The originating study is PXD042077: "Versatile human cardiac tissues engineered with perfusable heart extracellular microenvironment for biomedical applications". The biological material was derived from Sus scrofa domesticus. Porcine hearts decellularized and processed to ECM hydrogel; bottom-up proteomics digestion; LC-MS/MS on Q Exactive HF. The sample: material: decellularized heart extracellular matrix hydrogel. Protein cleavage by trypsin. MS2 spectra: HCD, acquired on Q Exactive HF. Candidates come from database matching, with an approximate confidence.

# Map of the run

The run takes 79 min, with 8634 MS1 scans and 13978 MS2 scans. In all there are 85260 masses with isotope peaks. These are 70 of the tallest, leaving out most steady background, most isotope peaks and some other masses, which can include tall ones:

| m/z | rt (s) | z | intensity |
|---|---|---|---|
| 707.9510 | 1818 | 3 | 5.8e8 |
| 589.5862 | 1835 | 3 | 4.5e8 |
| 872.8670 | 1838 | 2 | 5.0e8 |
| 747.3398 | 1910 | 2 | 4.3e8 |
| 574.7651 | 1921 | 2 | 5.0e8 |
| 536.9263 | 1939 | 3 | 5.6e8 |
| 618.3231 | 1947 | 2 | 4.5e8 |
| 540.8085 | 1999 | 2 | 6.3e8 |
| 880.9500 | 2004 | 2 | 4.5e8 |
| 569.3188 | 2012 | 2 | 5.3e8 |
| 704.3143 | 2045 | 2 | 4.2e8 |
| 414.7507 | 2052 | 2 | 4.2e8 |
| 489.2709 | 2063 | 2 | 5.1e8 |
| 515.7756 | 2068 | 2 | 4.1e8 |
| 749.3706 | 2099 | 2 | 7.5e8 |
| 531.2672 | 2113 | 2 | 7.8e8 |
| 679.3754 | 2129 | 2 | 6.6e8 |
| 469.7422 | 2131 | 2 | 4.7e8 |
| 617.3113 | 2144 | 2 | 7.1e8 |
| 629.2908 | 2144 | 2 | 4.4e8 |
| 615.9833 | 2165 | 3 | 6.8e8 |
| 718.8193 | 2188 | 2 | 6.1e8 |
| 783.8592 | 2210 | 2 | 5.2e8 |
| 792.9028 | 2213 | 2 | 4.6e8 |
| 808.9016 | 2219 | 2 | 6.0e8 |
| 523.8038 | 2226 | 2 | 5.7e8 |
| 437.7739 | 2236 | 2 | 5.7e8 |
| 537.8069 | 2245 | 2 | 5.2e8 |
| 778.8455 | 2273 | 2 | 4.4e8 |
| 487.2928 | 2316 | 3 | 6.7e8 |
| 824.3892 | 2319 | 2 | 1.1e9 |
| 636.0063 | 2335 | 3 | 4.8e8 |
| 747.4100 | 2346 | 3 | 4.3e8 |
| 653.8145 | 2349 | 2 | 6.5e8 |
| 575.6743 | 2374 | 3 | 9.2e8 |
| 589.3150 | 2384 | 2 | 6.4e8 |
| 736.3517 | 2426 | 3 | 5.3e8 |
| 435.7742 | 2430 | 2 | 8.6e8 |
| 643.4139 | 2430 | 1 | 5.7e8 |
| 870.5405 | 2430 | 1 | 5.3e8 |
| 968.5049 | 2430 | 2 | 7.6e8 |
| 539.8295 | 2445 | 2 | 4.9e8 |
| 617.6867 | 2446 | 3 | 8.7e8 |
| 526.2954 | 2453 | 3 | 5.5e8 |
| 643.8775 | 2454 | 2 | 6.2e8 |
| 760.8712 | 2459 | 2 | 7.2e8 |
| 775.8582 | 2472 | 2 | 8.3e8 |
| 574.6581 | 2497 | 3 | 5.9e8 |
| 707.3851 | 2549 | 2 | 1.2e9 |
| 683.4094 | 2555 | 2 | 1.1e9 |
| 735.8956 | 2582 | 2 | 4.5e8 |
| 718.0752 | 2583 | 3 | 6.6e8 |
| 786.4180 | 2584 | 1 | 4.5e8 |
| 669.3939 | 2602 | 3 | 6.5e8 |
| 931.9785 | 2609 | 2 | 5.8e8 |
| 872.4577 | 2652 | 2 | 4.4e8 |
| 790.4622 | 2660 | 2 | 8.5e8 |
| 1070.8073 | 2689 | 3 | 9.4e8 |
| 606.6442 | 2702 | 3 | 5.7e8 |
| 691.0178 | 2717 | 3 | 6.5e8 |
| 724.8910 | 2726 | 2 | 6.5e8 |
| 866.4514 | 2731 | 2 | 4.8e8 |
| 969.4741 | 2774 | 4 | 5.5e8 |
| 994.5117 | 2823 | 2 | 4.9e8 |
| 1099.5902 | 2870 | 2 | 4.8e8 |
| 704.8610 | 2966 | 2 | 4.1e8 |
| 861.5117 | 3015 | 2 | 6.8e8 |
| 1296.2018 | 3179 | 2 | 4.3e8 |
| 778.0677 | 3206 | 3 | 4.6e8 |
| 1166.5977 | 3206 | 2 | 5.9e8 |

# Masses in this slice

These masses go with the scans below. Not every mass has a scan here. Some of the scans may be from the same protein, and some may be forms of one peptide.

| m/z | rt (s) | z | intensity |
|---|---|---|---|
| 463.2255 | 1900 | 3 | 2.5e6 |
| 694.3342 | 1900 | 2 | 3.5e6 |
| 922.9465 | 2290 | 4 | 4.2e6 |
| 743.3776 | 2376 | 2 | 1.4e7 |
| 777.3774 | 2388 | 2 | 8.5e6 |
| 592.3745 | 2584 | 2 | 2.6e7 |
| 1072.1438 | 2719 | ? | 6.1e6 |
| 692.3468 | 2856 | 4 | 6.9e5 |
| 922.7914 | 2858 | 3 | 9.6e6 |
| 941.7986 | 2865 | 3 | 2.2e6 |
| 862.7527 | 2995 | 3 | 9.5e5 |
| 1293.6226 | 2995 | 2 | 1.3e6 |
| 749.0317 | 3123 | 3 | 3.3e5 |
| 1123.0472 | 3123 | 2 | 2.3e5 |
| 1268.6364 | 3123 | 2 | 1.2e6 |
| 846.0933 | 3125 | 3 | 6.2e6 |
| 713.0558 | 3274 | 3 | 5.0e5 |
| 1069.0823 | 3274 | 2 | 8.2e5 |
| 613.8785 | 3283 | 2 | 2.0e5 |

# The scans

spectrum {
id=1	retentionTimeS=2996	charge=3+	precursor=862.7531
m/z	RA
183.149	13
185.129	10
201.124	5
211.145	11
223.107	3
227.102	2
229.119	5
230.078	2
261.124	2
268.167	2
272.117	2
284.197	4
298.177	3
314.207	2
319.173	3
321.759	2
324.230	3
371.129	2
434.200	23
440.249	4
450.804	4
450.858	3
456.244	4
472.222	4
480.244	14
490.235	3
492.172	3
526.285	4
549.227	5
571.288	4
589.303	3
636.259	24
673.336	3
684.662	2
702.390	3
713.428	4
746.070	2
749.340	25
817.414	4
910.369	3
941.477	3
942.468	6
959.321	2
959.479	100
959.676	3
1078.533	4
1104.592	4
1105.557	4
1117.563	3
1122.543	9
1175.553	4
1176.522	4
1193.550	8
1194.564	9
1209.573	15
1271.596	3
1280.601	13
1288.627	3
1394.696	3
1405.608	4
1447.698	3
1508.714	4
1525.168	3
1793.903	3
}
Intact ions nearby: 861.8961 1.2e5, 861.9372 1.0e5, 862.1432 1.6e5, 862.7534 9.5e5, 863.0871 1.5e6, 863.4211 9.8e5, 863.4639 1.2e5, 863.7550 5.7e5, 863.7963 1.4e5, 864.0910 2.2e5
Candidate: ALVSSMLDNFDIASYPLISDSGDR
Estimated confidence: high
Source protein: Collagen alpha-5(VI) chain (COL6A5, A0A8D1RIC6)
Peak annotations: y9 = 959.479; y7 = 749.340; y6 = 636.259; y4 = 434.200; y11 = 1209.573; y9²⁺ = 480.244; PL-CO internal = 183.149; y12 = 1280.601; PL internal = 211.145; b2 = 185.129; y10 = 1122.543; b11 iso1 = 1194.564; b11 = 1193.550; IS internal = 201.124; LD internal = 229.119; y5 = 549.227; b6-H2O = 571.288; b3 = 284.197; b5-H2O = 440.249; b8 = 817.414; PLISD internal = 526.285; y14 = 1508.714; b10 = 1078.533; b11-NH3 = 1176.522; b12-H2O = 1288.627; DNFD internal = 492.172; b6 = 589.303; PLI internal = 324.230; b7 = 702.390; y9-H2O = 941.477; DN internal = 230.078; LIS internal = 314.207; YP internal = 261.124

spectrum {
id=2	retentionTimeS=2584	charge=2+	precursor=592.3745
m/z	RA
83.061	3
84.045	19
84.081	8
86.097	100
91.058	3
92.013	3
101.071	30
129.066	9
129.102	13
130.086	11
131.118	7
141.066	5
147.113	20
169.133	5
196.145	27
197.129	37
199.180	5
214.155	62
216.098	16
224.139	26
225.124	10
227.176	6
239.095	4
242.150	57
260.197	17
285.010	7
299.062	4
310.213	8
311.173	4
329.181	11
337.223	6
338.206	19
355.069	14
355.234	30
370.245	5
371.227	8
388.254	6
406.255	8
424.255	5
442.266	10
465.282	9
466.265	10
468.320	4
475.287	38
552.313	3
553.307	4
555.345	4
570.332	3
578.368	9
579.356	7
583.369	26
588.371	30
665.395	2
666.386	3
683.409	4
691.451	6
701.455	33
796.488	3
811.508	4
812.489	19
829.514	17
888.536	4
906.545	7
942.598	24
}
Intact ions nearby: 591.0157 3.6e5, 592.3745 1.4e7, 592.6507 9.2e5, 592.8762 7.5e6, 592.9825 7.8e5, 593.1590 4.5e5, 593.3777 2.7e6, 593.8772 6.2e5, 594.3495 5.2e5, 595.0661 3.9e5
Candidate: QLLQLLSQIK
Estimated confidence: high
Source protein: Collagen alpha-5(VI) chain (COL6A5, A0A8D1RIC6)
Peak annotations: Imm-L/I = 86.097; a2 = 214.155; b2 = 242.150; y4 = 475.287; y6 = 701.455; b3 = 355.234; y5 = 588.371; a1 = 101.071; prec-H2O²⁺ = 583.369; b2-H2O = 224.139; y8 = 942.598; y1 = 147.113; y7-NH3 = 812.489; Imm-Q-NH3 = 84.045; b3-NH3 = 338.206; y2 = 260.197; y7 = 829.514; SQ internal = 216.098; y1-H2O = 129.102; y1-NH3 = 130.086; LSQ internal = 329.181; QLLS internal = 442.266; b4-NH3 = 466.265; b2-NH3 = 225.124; b5-H2O = 578.368; b4-H2O = 465.282; Imm-K-NH3 = 84.081; y7-H2O²⁺ = 406.255; y3-NH3 = 371.227; b8-H2O = 906.545; b3-H2O = 337.223; LL internal = 227.176; y3 = 388.254; b6-H2O = 691.451; LL-CO internal = 199.180; y3-H2O = 370.245; LSQ-H2O internal = 311.173; LLQL internal = 468.320; y7-H2O = 811.508; b7 = 796.488

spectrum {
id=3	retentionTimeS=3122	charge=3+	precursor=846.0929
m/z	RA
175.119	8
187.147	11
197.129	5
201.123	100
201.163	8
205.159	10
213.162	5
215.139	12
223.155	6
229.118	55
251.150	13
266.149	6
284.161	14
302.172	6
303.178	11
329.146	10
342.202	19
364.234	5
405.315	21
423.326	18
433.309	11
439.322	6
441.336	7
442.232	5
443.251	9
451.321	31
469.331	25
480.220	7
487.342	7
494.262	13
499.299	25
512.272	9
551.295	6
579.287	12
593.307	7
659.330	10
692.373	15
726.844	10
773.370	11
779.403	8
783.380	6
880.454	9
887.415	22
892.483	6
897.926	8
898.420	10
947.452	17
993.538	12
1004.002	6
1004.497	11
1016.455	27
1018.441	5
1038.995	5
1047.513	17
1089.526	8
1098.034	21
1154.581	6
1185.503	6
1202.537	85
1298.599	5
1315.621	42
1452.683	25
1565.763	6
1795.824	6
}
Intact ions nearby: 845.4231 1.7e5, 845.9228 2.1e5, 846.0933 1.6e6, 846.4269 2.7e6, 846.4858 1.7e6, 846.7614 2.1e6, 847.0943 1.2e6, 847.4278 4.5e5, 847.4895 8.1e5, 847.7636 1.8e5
Candidate: DIITSIVNDLHIWENNC[+57.0215]PVGAR
Estimated confidence: high
Source protein: Collagen alpha-5(VI) chain (COL6A5, A0A8D1RIC6)
Peak annotations: a2 = 201.123; y10 = 1202.537; b2 = 229.118; y11 = 1315.621; y9 = 1016.455; y12 = 1452.683; y5 = 499.299; y8 = 887.415; y19²⁺ = 1098.034; b3 = 342.202; y18²⁺ = 1047.513; y16²⁺ = 947.452; ITS-H2O internal = 284.161; LH internal = 251.150; IT internal = 215.139; y17²⁺ iso1 = 1004.497; y3 = 303.178; y7 = 773.370; y12²⁺ = 726.844; y15²⁺ iso1 = 898.420; y6 = 659.330; VND internal = 329.146; b4 = 443.251; b5-H2O = 512.272; y19-NH3²⁺ = 1089.526; y15²⁺ = 897.926; y1 = 175.119; NDLH internal = 480.220; LH-CO internal = 223.155; y10-NH3 = 1185.503; y20²⁺ = 1154.581; ITS internal = 302.172; y17²⁺ = 1004.002; y13 = 1565.763; y13²⁺ = 783.380; PV internal = 197.129; y18-NH3²⁺ = 1038.995; LHI internal = 364.234; IVND internal = 442.232; y11-NH3 = 1298.599

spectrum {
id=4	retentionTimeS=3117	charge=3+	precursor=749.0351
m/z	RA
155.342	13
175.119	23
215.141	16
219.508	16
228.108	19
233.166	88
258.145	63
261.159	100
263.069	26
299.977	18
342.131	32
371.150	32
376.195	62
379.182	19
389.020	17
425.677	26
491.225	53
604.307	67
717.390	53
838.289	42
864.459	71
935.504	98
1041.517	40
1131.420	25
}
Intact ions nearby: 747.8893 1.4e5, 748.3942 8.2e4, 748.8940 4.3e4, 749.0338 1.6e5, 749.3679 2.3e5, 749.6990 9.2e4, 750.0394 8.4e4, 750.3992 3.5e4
Candidate: IFLPEDAYM[+15.9949]DVAFLLDNSR
Estimated confidence: fairly high
Source protein: Collagen alpha-5(VI) chain (COL6A5, A0A8D1RIC6)
Peak annotations: b2 = 261.159; y8 = 935.504; a2 = 233.166; y7 = 864.459; y5 = 604.307; y3 = 376.195; y6 = 717.390; y4 = 491.225; PED internal = 342.131; M[+15.9949]D internal = 263.069; y1 = 175.119

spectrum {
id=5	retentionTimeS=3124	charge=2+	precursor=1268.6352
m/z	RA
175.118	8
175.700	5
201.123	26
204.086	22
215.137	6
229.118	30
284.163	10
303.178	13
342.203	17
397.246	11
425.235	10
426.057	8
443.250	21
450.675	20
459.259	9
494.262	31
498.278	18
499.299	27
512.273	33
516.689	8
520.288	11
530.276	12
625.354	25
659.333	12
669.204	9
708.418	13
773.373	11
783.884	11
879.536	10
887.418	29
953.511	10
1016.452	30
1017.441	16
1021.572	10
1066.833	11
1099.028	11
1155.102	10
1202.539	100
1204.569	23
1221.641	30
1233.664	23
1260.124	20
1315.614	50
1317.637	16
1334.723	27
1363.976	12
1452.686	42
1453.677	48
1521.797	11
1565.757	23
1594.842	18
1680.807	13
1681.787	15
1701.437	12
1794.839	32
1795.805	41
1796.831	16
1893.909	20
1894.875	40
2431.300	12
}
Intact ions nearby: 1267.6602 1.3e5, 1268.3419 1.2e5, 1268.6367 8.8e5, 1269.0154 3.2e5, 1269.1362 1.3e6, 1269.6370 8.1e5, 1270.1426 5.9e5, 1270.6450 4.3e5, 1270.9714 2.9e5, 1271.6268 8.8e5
The same neutral mass as scan 3, at another charge and at about the same time. Recurring here: that scan's y6, y7, y8, y9, y10, y11, y12 and y13.
Candidate: DIITSIVNDLHIWENNC[+57.0215]PVGAR
Estimated confidence: high
Source protein: Collagen alpha-5(VI) chain (COL6A5, A0A8D1RIC6)
Peak annotations: y10 = 1202.539; y11 = 1315.614; y12 iso1 = 1453.677; y12 = 1452.686; b5-H2O = 512.273; y15 = 1794.839; b2 = 229.118; b11 = 1221.641; y9 = 1016.452; y8 = 887.418; b12 = 1334.723; y5 = 499.299; a2 = 201.123; b6-H2O = 625.354; y13 = 1565.757; b4 = 443.250; y16 = 1893.909; prec-NH3²⁺ = 1260.124; b3 = 342.203; y14 = 1680.807; y3 = 303.178; b5 = 530.276; y6 = 659.333; y7 = 773.373; b9-H2O = 953.511; b4-H2O = 425.235; y1 = 175.118; IT internal = 215.137

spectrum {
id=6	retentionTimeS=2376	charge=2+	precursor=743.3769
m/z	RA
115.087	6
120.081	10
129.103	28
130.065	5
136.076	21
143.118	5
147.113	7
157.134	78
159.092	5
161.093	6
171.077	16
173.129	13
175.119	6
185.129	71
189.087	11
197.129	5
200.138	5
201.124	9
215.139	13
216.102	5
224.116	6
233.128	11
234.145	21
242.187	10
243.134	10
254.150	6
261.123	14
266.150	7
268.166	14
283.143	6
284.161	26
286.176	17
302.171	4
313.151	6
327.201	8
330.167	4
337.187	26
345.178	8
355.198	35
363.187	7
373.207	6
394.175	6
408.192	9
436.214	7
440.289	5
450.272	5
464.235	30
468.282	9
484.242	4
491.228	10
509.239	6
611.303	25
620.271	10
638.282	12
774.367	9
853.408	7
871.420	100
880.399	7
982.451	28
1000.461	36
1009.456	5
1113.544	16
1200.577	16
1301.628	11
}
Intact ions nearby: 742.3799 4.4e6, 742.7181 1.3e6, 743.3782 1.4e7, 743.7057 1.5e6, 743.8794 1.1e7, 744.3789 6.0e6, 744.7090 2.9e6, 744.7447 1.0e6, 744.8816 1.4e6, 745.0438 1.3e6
Candidate: ALTSIEPYFTESK
Estimated confidence: high
Source protein: Collagen alpha-5(VI) chain (COL6A5, A0A8D1RIC6)
Peak annotations: y7 = 871.420; a2 = 157.134; b2 = 185.129; y8 = 1000.461; b4-H2O = 355.198; y4 = 464.235; y1-H2O = 129.103; y8-H2O = 982.451; LTS-H2O internal = 284.161; y5 = 611.303; y2 = 234.145; Imm-Y = 136.076; b3 = 286.176; TS-H2O internal = 171.077; y9 = 1113.544; y10 = 1200.577; PY internal = 261.123; b3-H2O = 268.166; LT internal = 215.139; SI-CO internal = 173.129; PYFTE internal = 638.282; TS internal = 189.087; PY-CO internal = 233.128; y11 = 1301.628; Imm-F = 120.081; IE internal = 243.134; y6 = 774.367; SI internal = 201.124; PYF internal = 408.192; b5-H2O = 468.282; y3-H2O = 345.178; y7²⁺ = 436.214; y1 = 147.113; y7-H2O = 853.408; y3 = 363.187; TS-CO internal = 161.093; PYFT internal = 509.239; b4 = 373.207; LT-H2O internal = 197.129; LTS internal = 302.171; SIE internal = 330.167

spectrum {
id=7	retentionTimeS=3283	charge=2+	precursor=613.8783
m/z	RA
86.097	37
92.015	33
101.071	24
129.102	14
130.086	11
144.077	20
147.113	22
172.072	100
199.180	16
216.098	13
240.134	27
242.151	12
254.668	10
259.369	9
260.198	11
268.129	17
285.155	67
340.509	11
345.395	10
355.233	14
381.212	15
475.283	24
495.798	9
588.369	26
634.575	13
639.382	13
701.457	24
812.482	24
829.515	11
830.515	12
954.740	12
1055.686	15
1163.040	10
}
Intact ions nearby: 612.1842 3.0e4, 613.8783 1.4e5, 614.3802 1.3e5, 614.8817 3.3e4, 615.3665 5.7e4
Against scan 2, the neutral mass is about 43.01 Da heavier. Recurring here: that scan's y1, y2, y4, y5, y6 and y7. Shifted by that mass: scan 2's b2 to 285.155.
Candidate: [+43.0058]-QLLQLLSQIK
Estimated confidence: fairly high
Source protein: Collagen alpha-5(VI) chain (COL6A5, A0A8D1RIC6)
Peak annotations: b1 = 172.072; b2 = 285.155; Imm-L/I = 86.097; y5 = 588.369; y4 = 475.283; y7-NH3 = 812.482; y6 = 701.457; Imm-Q = 101.071; y1 = 147.113; a1 = 144.077; b2-NH3 = 268.129; y9 = 1055.686; b3-NH3 = 381.212; LLQ internal = 355.233; y1-H2O = 129.102; SQ internal = 216.098; b5 = 639.382; LQ internal = 242.151; y2 = 260.198; y7 = 829.515; y1-NH3 = 130.086

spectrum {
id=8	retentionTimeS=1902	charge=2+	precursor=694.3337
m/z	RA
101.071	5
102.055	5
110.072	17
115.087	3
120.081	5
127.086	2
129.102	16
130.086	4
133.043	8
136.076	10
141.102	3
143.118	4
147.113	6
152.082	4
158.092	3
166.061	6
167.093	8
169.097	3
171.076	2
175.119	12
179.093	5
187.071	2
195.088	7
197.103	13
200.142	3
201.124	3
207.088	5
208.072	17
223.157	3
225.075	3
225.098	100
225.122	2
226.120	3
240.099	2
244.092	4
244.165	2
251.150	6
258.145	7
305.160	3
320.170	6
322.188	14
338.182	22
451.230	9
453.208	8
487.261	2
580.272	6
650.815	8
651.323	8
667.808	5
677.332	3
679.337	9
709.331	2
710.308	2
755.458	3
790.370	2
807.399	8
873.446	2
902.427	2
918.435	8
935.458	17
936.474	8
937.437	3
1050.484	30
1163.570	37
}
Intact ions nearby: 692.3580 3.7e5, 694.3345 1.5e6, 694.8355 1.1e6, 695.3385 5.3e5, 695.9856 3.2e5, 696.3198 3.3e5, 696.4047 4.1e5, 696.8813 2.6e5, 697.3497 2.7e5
Candidate: SHLDQQVEEFR
Estimated confidence: high
Source protein: Apolipoprotein A-IV (APOA4, O46409)
Peak annotations: b2 = 225.098; y9 = 1163.570; y8 = 1050.484; b3 = 338.182; Imm-H = 110.072; y7 = 935.458; y2 = 322.188; a2 = 197.103; y1 = 175.119; y5 = 679.337; y3 = 451.230; y10²⁺ iso1 = 651.323; y7-NH3 = 918.435; b4 = 453.208; y6 = 807.399; y10²⁺ = 650.815; y4 = 580.272; b3-H2O = 320.170; HL internal = 251.150; b2-H2O = 207.088; Imm-Q = 101.071; Imm-E = 102.055; Imm-F = 120.081; DQ internal = 244.092; b8 = 937.437; y1-NH3 = 158.092; y2-NH3 = 305.160; HL-CO internal = 223.157; b6 = 709.331

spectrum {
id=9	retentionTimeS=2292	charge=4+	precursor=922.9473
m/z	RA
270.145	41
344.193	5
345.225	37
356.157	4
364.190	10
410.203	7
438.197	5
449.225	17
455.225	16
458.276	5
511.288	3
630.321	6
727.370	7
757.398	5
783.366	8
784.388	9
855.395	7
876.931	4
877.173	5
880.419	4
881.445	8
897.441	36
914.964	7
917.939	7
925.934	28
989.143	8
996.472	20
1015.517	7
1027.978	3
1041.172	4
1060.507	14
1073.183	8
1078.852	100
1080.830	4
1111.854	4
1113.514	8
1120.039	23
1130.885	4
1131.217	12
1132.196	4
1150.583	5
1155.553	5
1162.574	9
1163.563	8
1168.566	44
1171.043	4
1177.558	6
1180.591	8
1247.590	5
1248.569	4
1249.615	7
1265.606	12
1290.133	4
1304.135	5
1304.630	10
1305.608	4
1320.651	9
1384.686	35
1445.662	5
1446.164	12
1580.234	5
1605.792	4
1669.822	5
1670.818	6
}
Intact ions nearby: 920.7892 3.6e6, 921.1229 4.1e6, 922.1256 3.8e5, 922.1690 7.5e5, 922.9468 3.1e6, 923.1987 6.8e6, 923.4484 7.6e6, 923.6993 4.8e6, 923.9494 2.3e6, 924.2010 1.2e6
Candidate: not identified

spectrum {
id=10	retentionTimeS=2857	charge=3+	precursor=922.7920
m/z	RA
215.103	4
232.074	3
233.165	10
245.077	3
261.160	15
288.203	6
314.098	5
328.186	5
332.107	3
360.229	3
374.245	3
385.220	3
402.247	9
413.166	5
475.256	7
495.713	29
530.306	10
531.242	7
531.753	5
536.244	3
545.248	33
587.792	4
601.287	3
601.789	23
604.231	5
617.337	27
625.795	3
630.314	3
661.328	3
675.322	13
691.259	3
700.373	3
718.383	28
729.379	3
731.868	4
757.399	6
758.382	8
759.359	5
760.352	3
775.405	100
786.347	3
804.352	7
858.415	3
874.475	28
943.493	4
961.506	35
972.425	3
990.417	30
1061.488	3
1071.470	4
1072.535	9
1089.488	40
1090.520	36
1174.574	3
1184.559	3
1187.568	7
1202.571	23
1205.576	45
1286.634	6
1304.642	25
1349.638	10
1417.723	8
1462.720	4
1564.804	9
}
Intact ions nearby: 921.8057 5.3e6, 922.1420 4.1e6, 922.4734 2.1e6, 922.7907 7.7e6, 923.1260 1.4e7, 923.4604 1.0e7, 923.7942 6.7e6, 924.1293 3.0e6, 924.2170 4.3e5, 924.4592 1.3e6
Candidate: AC[+57.0215]EKDSLADVIFLVDESVGTSQNLR
Estimated confidence: high
Source protein: Collagen alpha-5(VI) chain (COL6A5, A0A8D1RIC6)
Peak annotations: y7 = 775.405; y11 = 1205.576; b10 = 1089.488; y9 = 961.506; b10²⁺ = 545.248; b9 = 990.417; b9²⁺ = 495.713; y8 = 874.475; y6 = 718.383; y5 = 617.337; y12 = 1304.642; b11 = 1202.571; b11²⁺ = 601.789; IF internal = 261.160; b12²⁺ = 675.322; IF-CO internal = 233.165; y4 = 530.306; b12 = 1349.638; y14 = 1564.804; y10-H2O = 1072.535; y3 = 402.247; y13 = 1417.723; y7-NH3 = 758.382; b7 = 804.352; y11-H2O = 1187.568; DVIF internal = 475.256; y7-H2O = 757.399; y2 = 288.203; y12-H2O = 1286.634; DES-H2O internal = 314.098; DVI internal = 328.186; b13 = 1462.720; DV internal = 215.103; b10-H2O = 1071.470; y9-H2O = 943.493; b13²⁺ = 731.868; DE internal = 245.077; DES internal = 332.107; IFL internal = 374.245; VIF internal = 360.229; b2 = 232.074; b11-H2O = 1184.559; a10 = 1061.488; b7-H2O = 786.347; y3-NH3 = 385.220; b10-H2O²⁺ = 536.244; a11 = 1174.574; y6-H2O = 700.373

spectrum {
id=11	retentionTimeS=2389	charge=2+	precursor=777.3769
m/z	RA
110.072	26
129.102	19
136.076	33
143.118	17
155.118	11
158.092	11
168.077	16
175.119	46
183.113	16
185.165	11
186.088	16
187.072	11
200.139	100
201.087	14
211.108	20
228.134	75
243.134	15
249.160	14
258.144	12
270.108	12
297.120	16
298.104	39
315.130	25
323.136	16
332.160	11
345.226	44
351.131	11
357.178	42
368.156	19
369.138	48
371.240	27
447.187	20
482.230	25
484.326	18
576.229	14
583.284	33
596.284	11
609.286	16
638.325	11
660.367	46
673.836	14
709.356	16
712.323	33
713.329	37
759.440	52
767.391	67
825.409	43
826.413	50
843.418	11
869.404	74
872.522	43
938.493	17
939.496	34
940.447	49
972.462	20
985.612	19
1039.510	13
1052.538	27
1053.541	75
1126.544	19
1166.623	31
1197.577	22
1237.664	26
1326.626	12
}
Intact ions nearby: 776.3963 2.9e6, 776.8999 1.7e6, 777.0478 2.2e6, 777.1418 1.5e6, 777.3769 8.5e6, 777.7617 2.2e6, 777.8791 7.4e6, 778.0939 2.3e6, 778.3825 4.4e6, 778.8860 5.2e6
Candidate: NLEASVAPYADEFK
Estimated confidence: high
Source protein: Apolipoprotein A-IV (APOA4, O46409)
Peak annotations: a2 = 200.139; b2 = 228.134; y7 = 869.404; y8 = 940.447; b3 = 357.178; Imm-Y = 136.076; y11 = 1197.577; PYAD internal = 447.187; b2-NH3 = 211.108; y10 = 1126.544; y1-H2O = 129.102; y5 = 609.286; PYADE internal = 576.229; y9 = 1039.510; ASV internal = 258.144; y12 = 1326.626; APY internal = 332.160
Probable co-eluting peptide: QGEALNLLETGYSR [z=2] - y1 = 175.119; b2 = 186.088; b3 = 315.130; y5 = 583.284; y6 = 712.323; y7 = 825.409; y8 = 938.493; y9 = 1052.538

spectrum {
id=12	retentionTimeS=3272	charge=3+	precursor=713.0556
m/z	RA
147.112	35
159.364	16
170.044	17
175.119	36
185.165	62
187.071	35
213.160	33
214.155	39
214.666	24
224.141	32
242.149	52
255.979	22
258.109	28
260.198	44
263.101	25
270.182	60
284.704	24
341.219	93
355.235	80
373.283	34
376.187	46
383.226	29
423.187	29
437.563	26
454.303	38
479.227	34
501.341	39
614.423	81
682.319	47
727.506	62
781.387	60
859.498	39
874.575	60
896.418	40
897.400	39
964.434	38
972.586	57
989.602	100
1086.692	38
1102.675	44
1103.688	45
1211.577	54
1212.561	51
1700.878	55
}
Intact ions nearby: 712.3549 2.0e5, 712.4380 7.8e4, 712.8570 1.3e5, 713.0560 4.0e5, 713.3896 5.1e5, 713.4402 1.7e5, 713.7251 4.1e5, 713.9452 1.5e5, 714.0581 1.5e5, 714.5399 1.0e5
Candidate: QLGGGTYTGEALDFILQIIK
Estimated confidence: high
Source protein: Collagen alpha-5(VI) chain (COL6A5, A0A8D1RIC6)
Peak annotations: y8 = 989.602; y5 = 614.423; ILQ internal = 355.235; y6 = 727.506; y7 = 874.575; y8-NH3 = 972.586; b2 = 242.149; LDF internal = 376.187; y9 iso1 = 1103.688; y9 = 1102.675; y2 = 260.198; y4 = 501.341; a2 = 214.155; b10 = 964.434; y1 = 147.112; y3 = 373.283; b2-H2O = 224.141; GTYT internal = 423.187; GEA internal = 258.109

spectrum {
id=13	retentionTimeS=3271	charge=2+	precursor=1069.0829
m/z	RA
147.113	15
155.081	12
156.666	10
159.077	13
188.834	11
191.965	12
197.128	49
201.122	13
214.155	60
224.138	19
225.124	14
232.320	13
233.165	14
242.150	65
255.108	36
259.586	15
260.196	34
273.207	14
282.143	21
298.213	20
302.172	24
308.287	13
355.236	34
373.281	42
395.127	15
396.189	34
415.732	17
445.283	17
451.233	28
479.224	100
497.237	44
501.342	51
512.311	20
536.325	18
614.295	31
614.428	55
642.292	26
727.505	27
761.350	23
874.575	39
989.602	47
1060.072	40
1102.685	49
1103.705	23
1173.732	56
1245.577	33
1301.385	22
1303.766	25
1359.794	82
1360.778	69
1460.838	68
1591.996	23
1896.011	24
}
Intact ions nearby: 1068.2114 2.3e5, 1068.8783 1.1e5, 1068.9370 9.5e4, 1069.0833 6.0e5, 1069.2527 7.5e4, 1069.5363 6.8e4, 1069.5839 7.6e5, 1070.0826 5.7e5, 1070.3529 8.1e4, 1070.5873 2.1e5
Same neutral mass as scan 12, at another charge and at about the same time. Recurring here: that scan's y2, y3, y4, y5, y6, y7, y8 and y9.
Candidate: QLGGGTYTGEALDFILQIIK
Estimated confidence: high
Source protein: Collagen alpha-5(VI) chain (COL6A5, A0A8D1RIC6)
Peak annotations: y12 = 1359.794; y13 = 1460.838; b2 = 242.150; a2 = 214.155; y10 = 1173.732; y5 = 614.428; y4 = 501.342; y9 = 1102.685; y8 = 989.602; b6-NH3 = 497.237; y3 = 373.281; prec-H2O²⁺ = 1060.072; y7 = 874.575; b5-NH3 = 396.189; ILQ internal = 355.236; y2 = 260.196; b13-H2O = 1245.577; y6 = 727.505; y18 = 1896.011; b8-NH3 = 761.350; b3-NH3 = 282.143; b2-H2O = 224.138; y1 = 147.113; b2-NH3 = 225.124; GT internal = 159.077

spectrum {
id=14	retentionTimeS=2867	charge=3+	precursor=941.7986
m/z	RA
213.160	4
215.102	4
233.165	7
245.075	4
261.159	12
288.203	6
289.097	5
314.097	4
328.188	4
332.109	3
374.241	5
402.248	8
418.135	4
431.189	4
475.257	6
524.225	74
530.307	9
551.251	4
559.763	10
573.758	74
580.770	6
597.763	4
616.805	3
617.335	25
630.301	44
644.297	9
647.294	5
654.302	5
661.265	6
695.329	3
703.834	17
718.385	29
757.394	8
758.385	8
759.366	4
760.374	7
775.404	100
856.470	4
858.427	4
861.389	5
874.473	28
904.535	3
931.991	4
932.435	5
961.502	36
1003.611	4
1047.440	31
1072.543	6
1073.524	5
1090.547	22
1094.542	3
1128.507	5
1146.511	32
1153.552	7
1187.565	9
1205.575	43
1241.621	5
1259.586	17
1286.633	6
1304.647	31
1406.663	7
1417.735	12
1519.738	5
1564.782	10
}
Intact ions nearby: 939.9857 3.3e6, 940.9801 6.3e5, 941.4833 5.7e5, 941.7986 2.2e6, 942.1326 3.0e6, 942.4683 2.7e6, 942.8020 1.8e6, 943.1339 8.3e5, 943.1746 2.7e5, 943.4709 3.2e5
Relative to scan 10, the neutral mass is about 57.02 Da heavier. The peaks in common include that scan's y6, y7, y8, y9, y11, y12, y13 and y14. Moved by the same mass, divided by the ion's charge: that scan's b2 to 289.097, b7 to 861.389, b9 to 1047.440, b9²⁺ to 524.225, b10 to 1146.511.
Candidate: [+57.0215]-AC[+57.0215]EKDSLADVIFLVDESVGTSQNLR
Estimated confidence: medium
Source protein: Collagen alpha-5(VI) chain (COL6A5, A0A8D1RIC6), if the peptide is right
Peak annotations: y7 = 775.404; b9²⁺ = 524.225; b10²⁺ = 573.758; b11²⁺ = 630.301; y11 = 1205.575; y9 = 961.502; b10 = 1146.511; y12 = 1304.647; b9 = 1047.440; y6 = 718.385; y8 = 874.473; y5 = 617.335; y10 = 1090.547; b12²⁺ = 703.834; b11 = 1259.586; IF internal = 261.159; y13 = 1417.735; y14 = 1564.782; y4 = 530.307; y11-H2O = 1187.565; y3 = 402.248; y7-H2O = 757.394; y7-NH3 = 758.385; b13²⁺ = 760.374; b12 = 1406.663; IF-CO internal = 233.165; y2 = 288.203; b5 = 661.265; y10-H2O = 1072.543; y12-H2O = 1286.633; DVIF internal = 475.257; b7 = 861.389; b10-H2O = 1128.507; IFL internal = 374.241; b2 = 289.097; b13 = 1519.738; y10-NH3 = 1073.524; DV internal = 215.102; b3 = 418.135; DE internal = 245.075; b7²⁺ = 431.189; y8-H2O = 856.470; DES-H2O internal = 314.097; VI internal = 213.160; b15-H2O²⁺ = 858.427; DVI internal = 328.188; DES internal = 332.109; b12-NH3²⁺ = 695.329

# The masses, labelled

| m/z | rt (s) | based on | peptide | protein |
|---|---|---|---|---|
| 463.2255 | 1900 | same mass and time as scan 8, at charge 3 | SHLDQQVEEFR | APOA4 |
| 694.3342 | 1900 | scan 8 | SHLDQQVEEFR | APOA4 |
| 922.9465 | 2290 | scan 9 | unlabelled | - |
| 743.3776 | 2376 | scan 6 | ALTSIEPYFTESK | COL6A5 |
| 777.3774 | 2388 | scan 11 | NLEASVAPYADEFK | APOA4 |
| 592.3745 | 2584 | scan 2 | QLLQLLSQIK | COL6A5 |
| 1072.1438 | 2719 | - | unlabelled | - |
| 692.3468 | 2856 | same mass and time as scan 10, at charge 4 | AC[+57.0215]EKDSLADVIFLVDESVGTSQNLR | COL6A5 |
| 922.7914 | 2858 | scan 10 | AC[+57.0215]EKDSLADVIFLVDESVGTSQNLR | COL6A5 |
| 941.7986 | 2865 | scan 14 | [+57.0215]-AC[+57.0215]EKDSLADVIFLVDESVGTSQNLR (uncertain) | COL6A5, if the peptide is right |
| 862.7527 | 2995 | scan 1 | ALVSSMLDNFDIASYPLISDSGDR | COL6A5 |
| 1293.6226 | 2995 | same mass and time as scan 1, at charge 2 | ALVSSMLDNFDIASYPLISDSGDR | COL6A5 |
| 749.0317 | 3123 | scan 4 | IFLPEDAYM[+15.9949]DVAFLLDNSR | COL6A5 |
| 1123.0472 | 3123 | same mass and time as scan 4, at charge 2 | IFLPEDAYM[+15.9949]DVAFLLDNSR | COL6A5 |
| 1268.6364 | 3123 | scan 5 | DIITSIVNDLHIWENNC[+57.0215]PVGAR | COL6A5 |
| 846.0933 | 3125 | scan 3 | DIITSIVNDLHIWENNC[+57.0215]PVGAR | COL6A5 |
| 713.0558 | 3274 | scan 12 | QLGGGTYTGEALDFILQIIK | COL6A5 |
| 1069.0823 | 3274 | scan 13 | QLGGGTYTGEALDFILQIIK | COL6A5 |
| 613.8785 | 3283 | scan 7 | [+43.0058]-QLLQLLSQIK | COL6A5 |

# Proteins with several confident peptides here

- Scans 1, 2, 3, 4, 5, 6, 7, 10, 12 and 13: 7 peptides of Collagen alpha-5(VI) chain (COL6A5, A0A8D1RIC6). These scans cover residues 223-247, 509-528, 705-717, 1772-1793, 1817-1826, 1948-1966 and 1978-2001 of its 2593 residues. Scan 14 may belong here too.
- Scans 8 and 11: 2 peptides of Apolipoprotein A-IV (APOA4, O46409). These scans cover residues 174-187 and 294-304 of its 382 residues.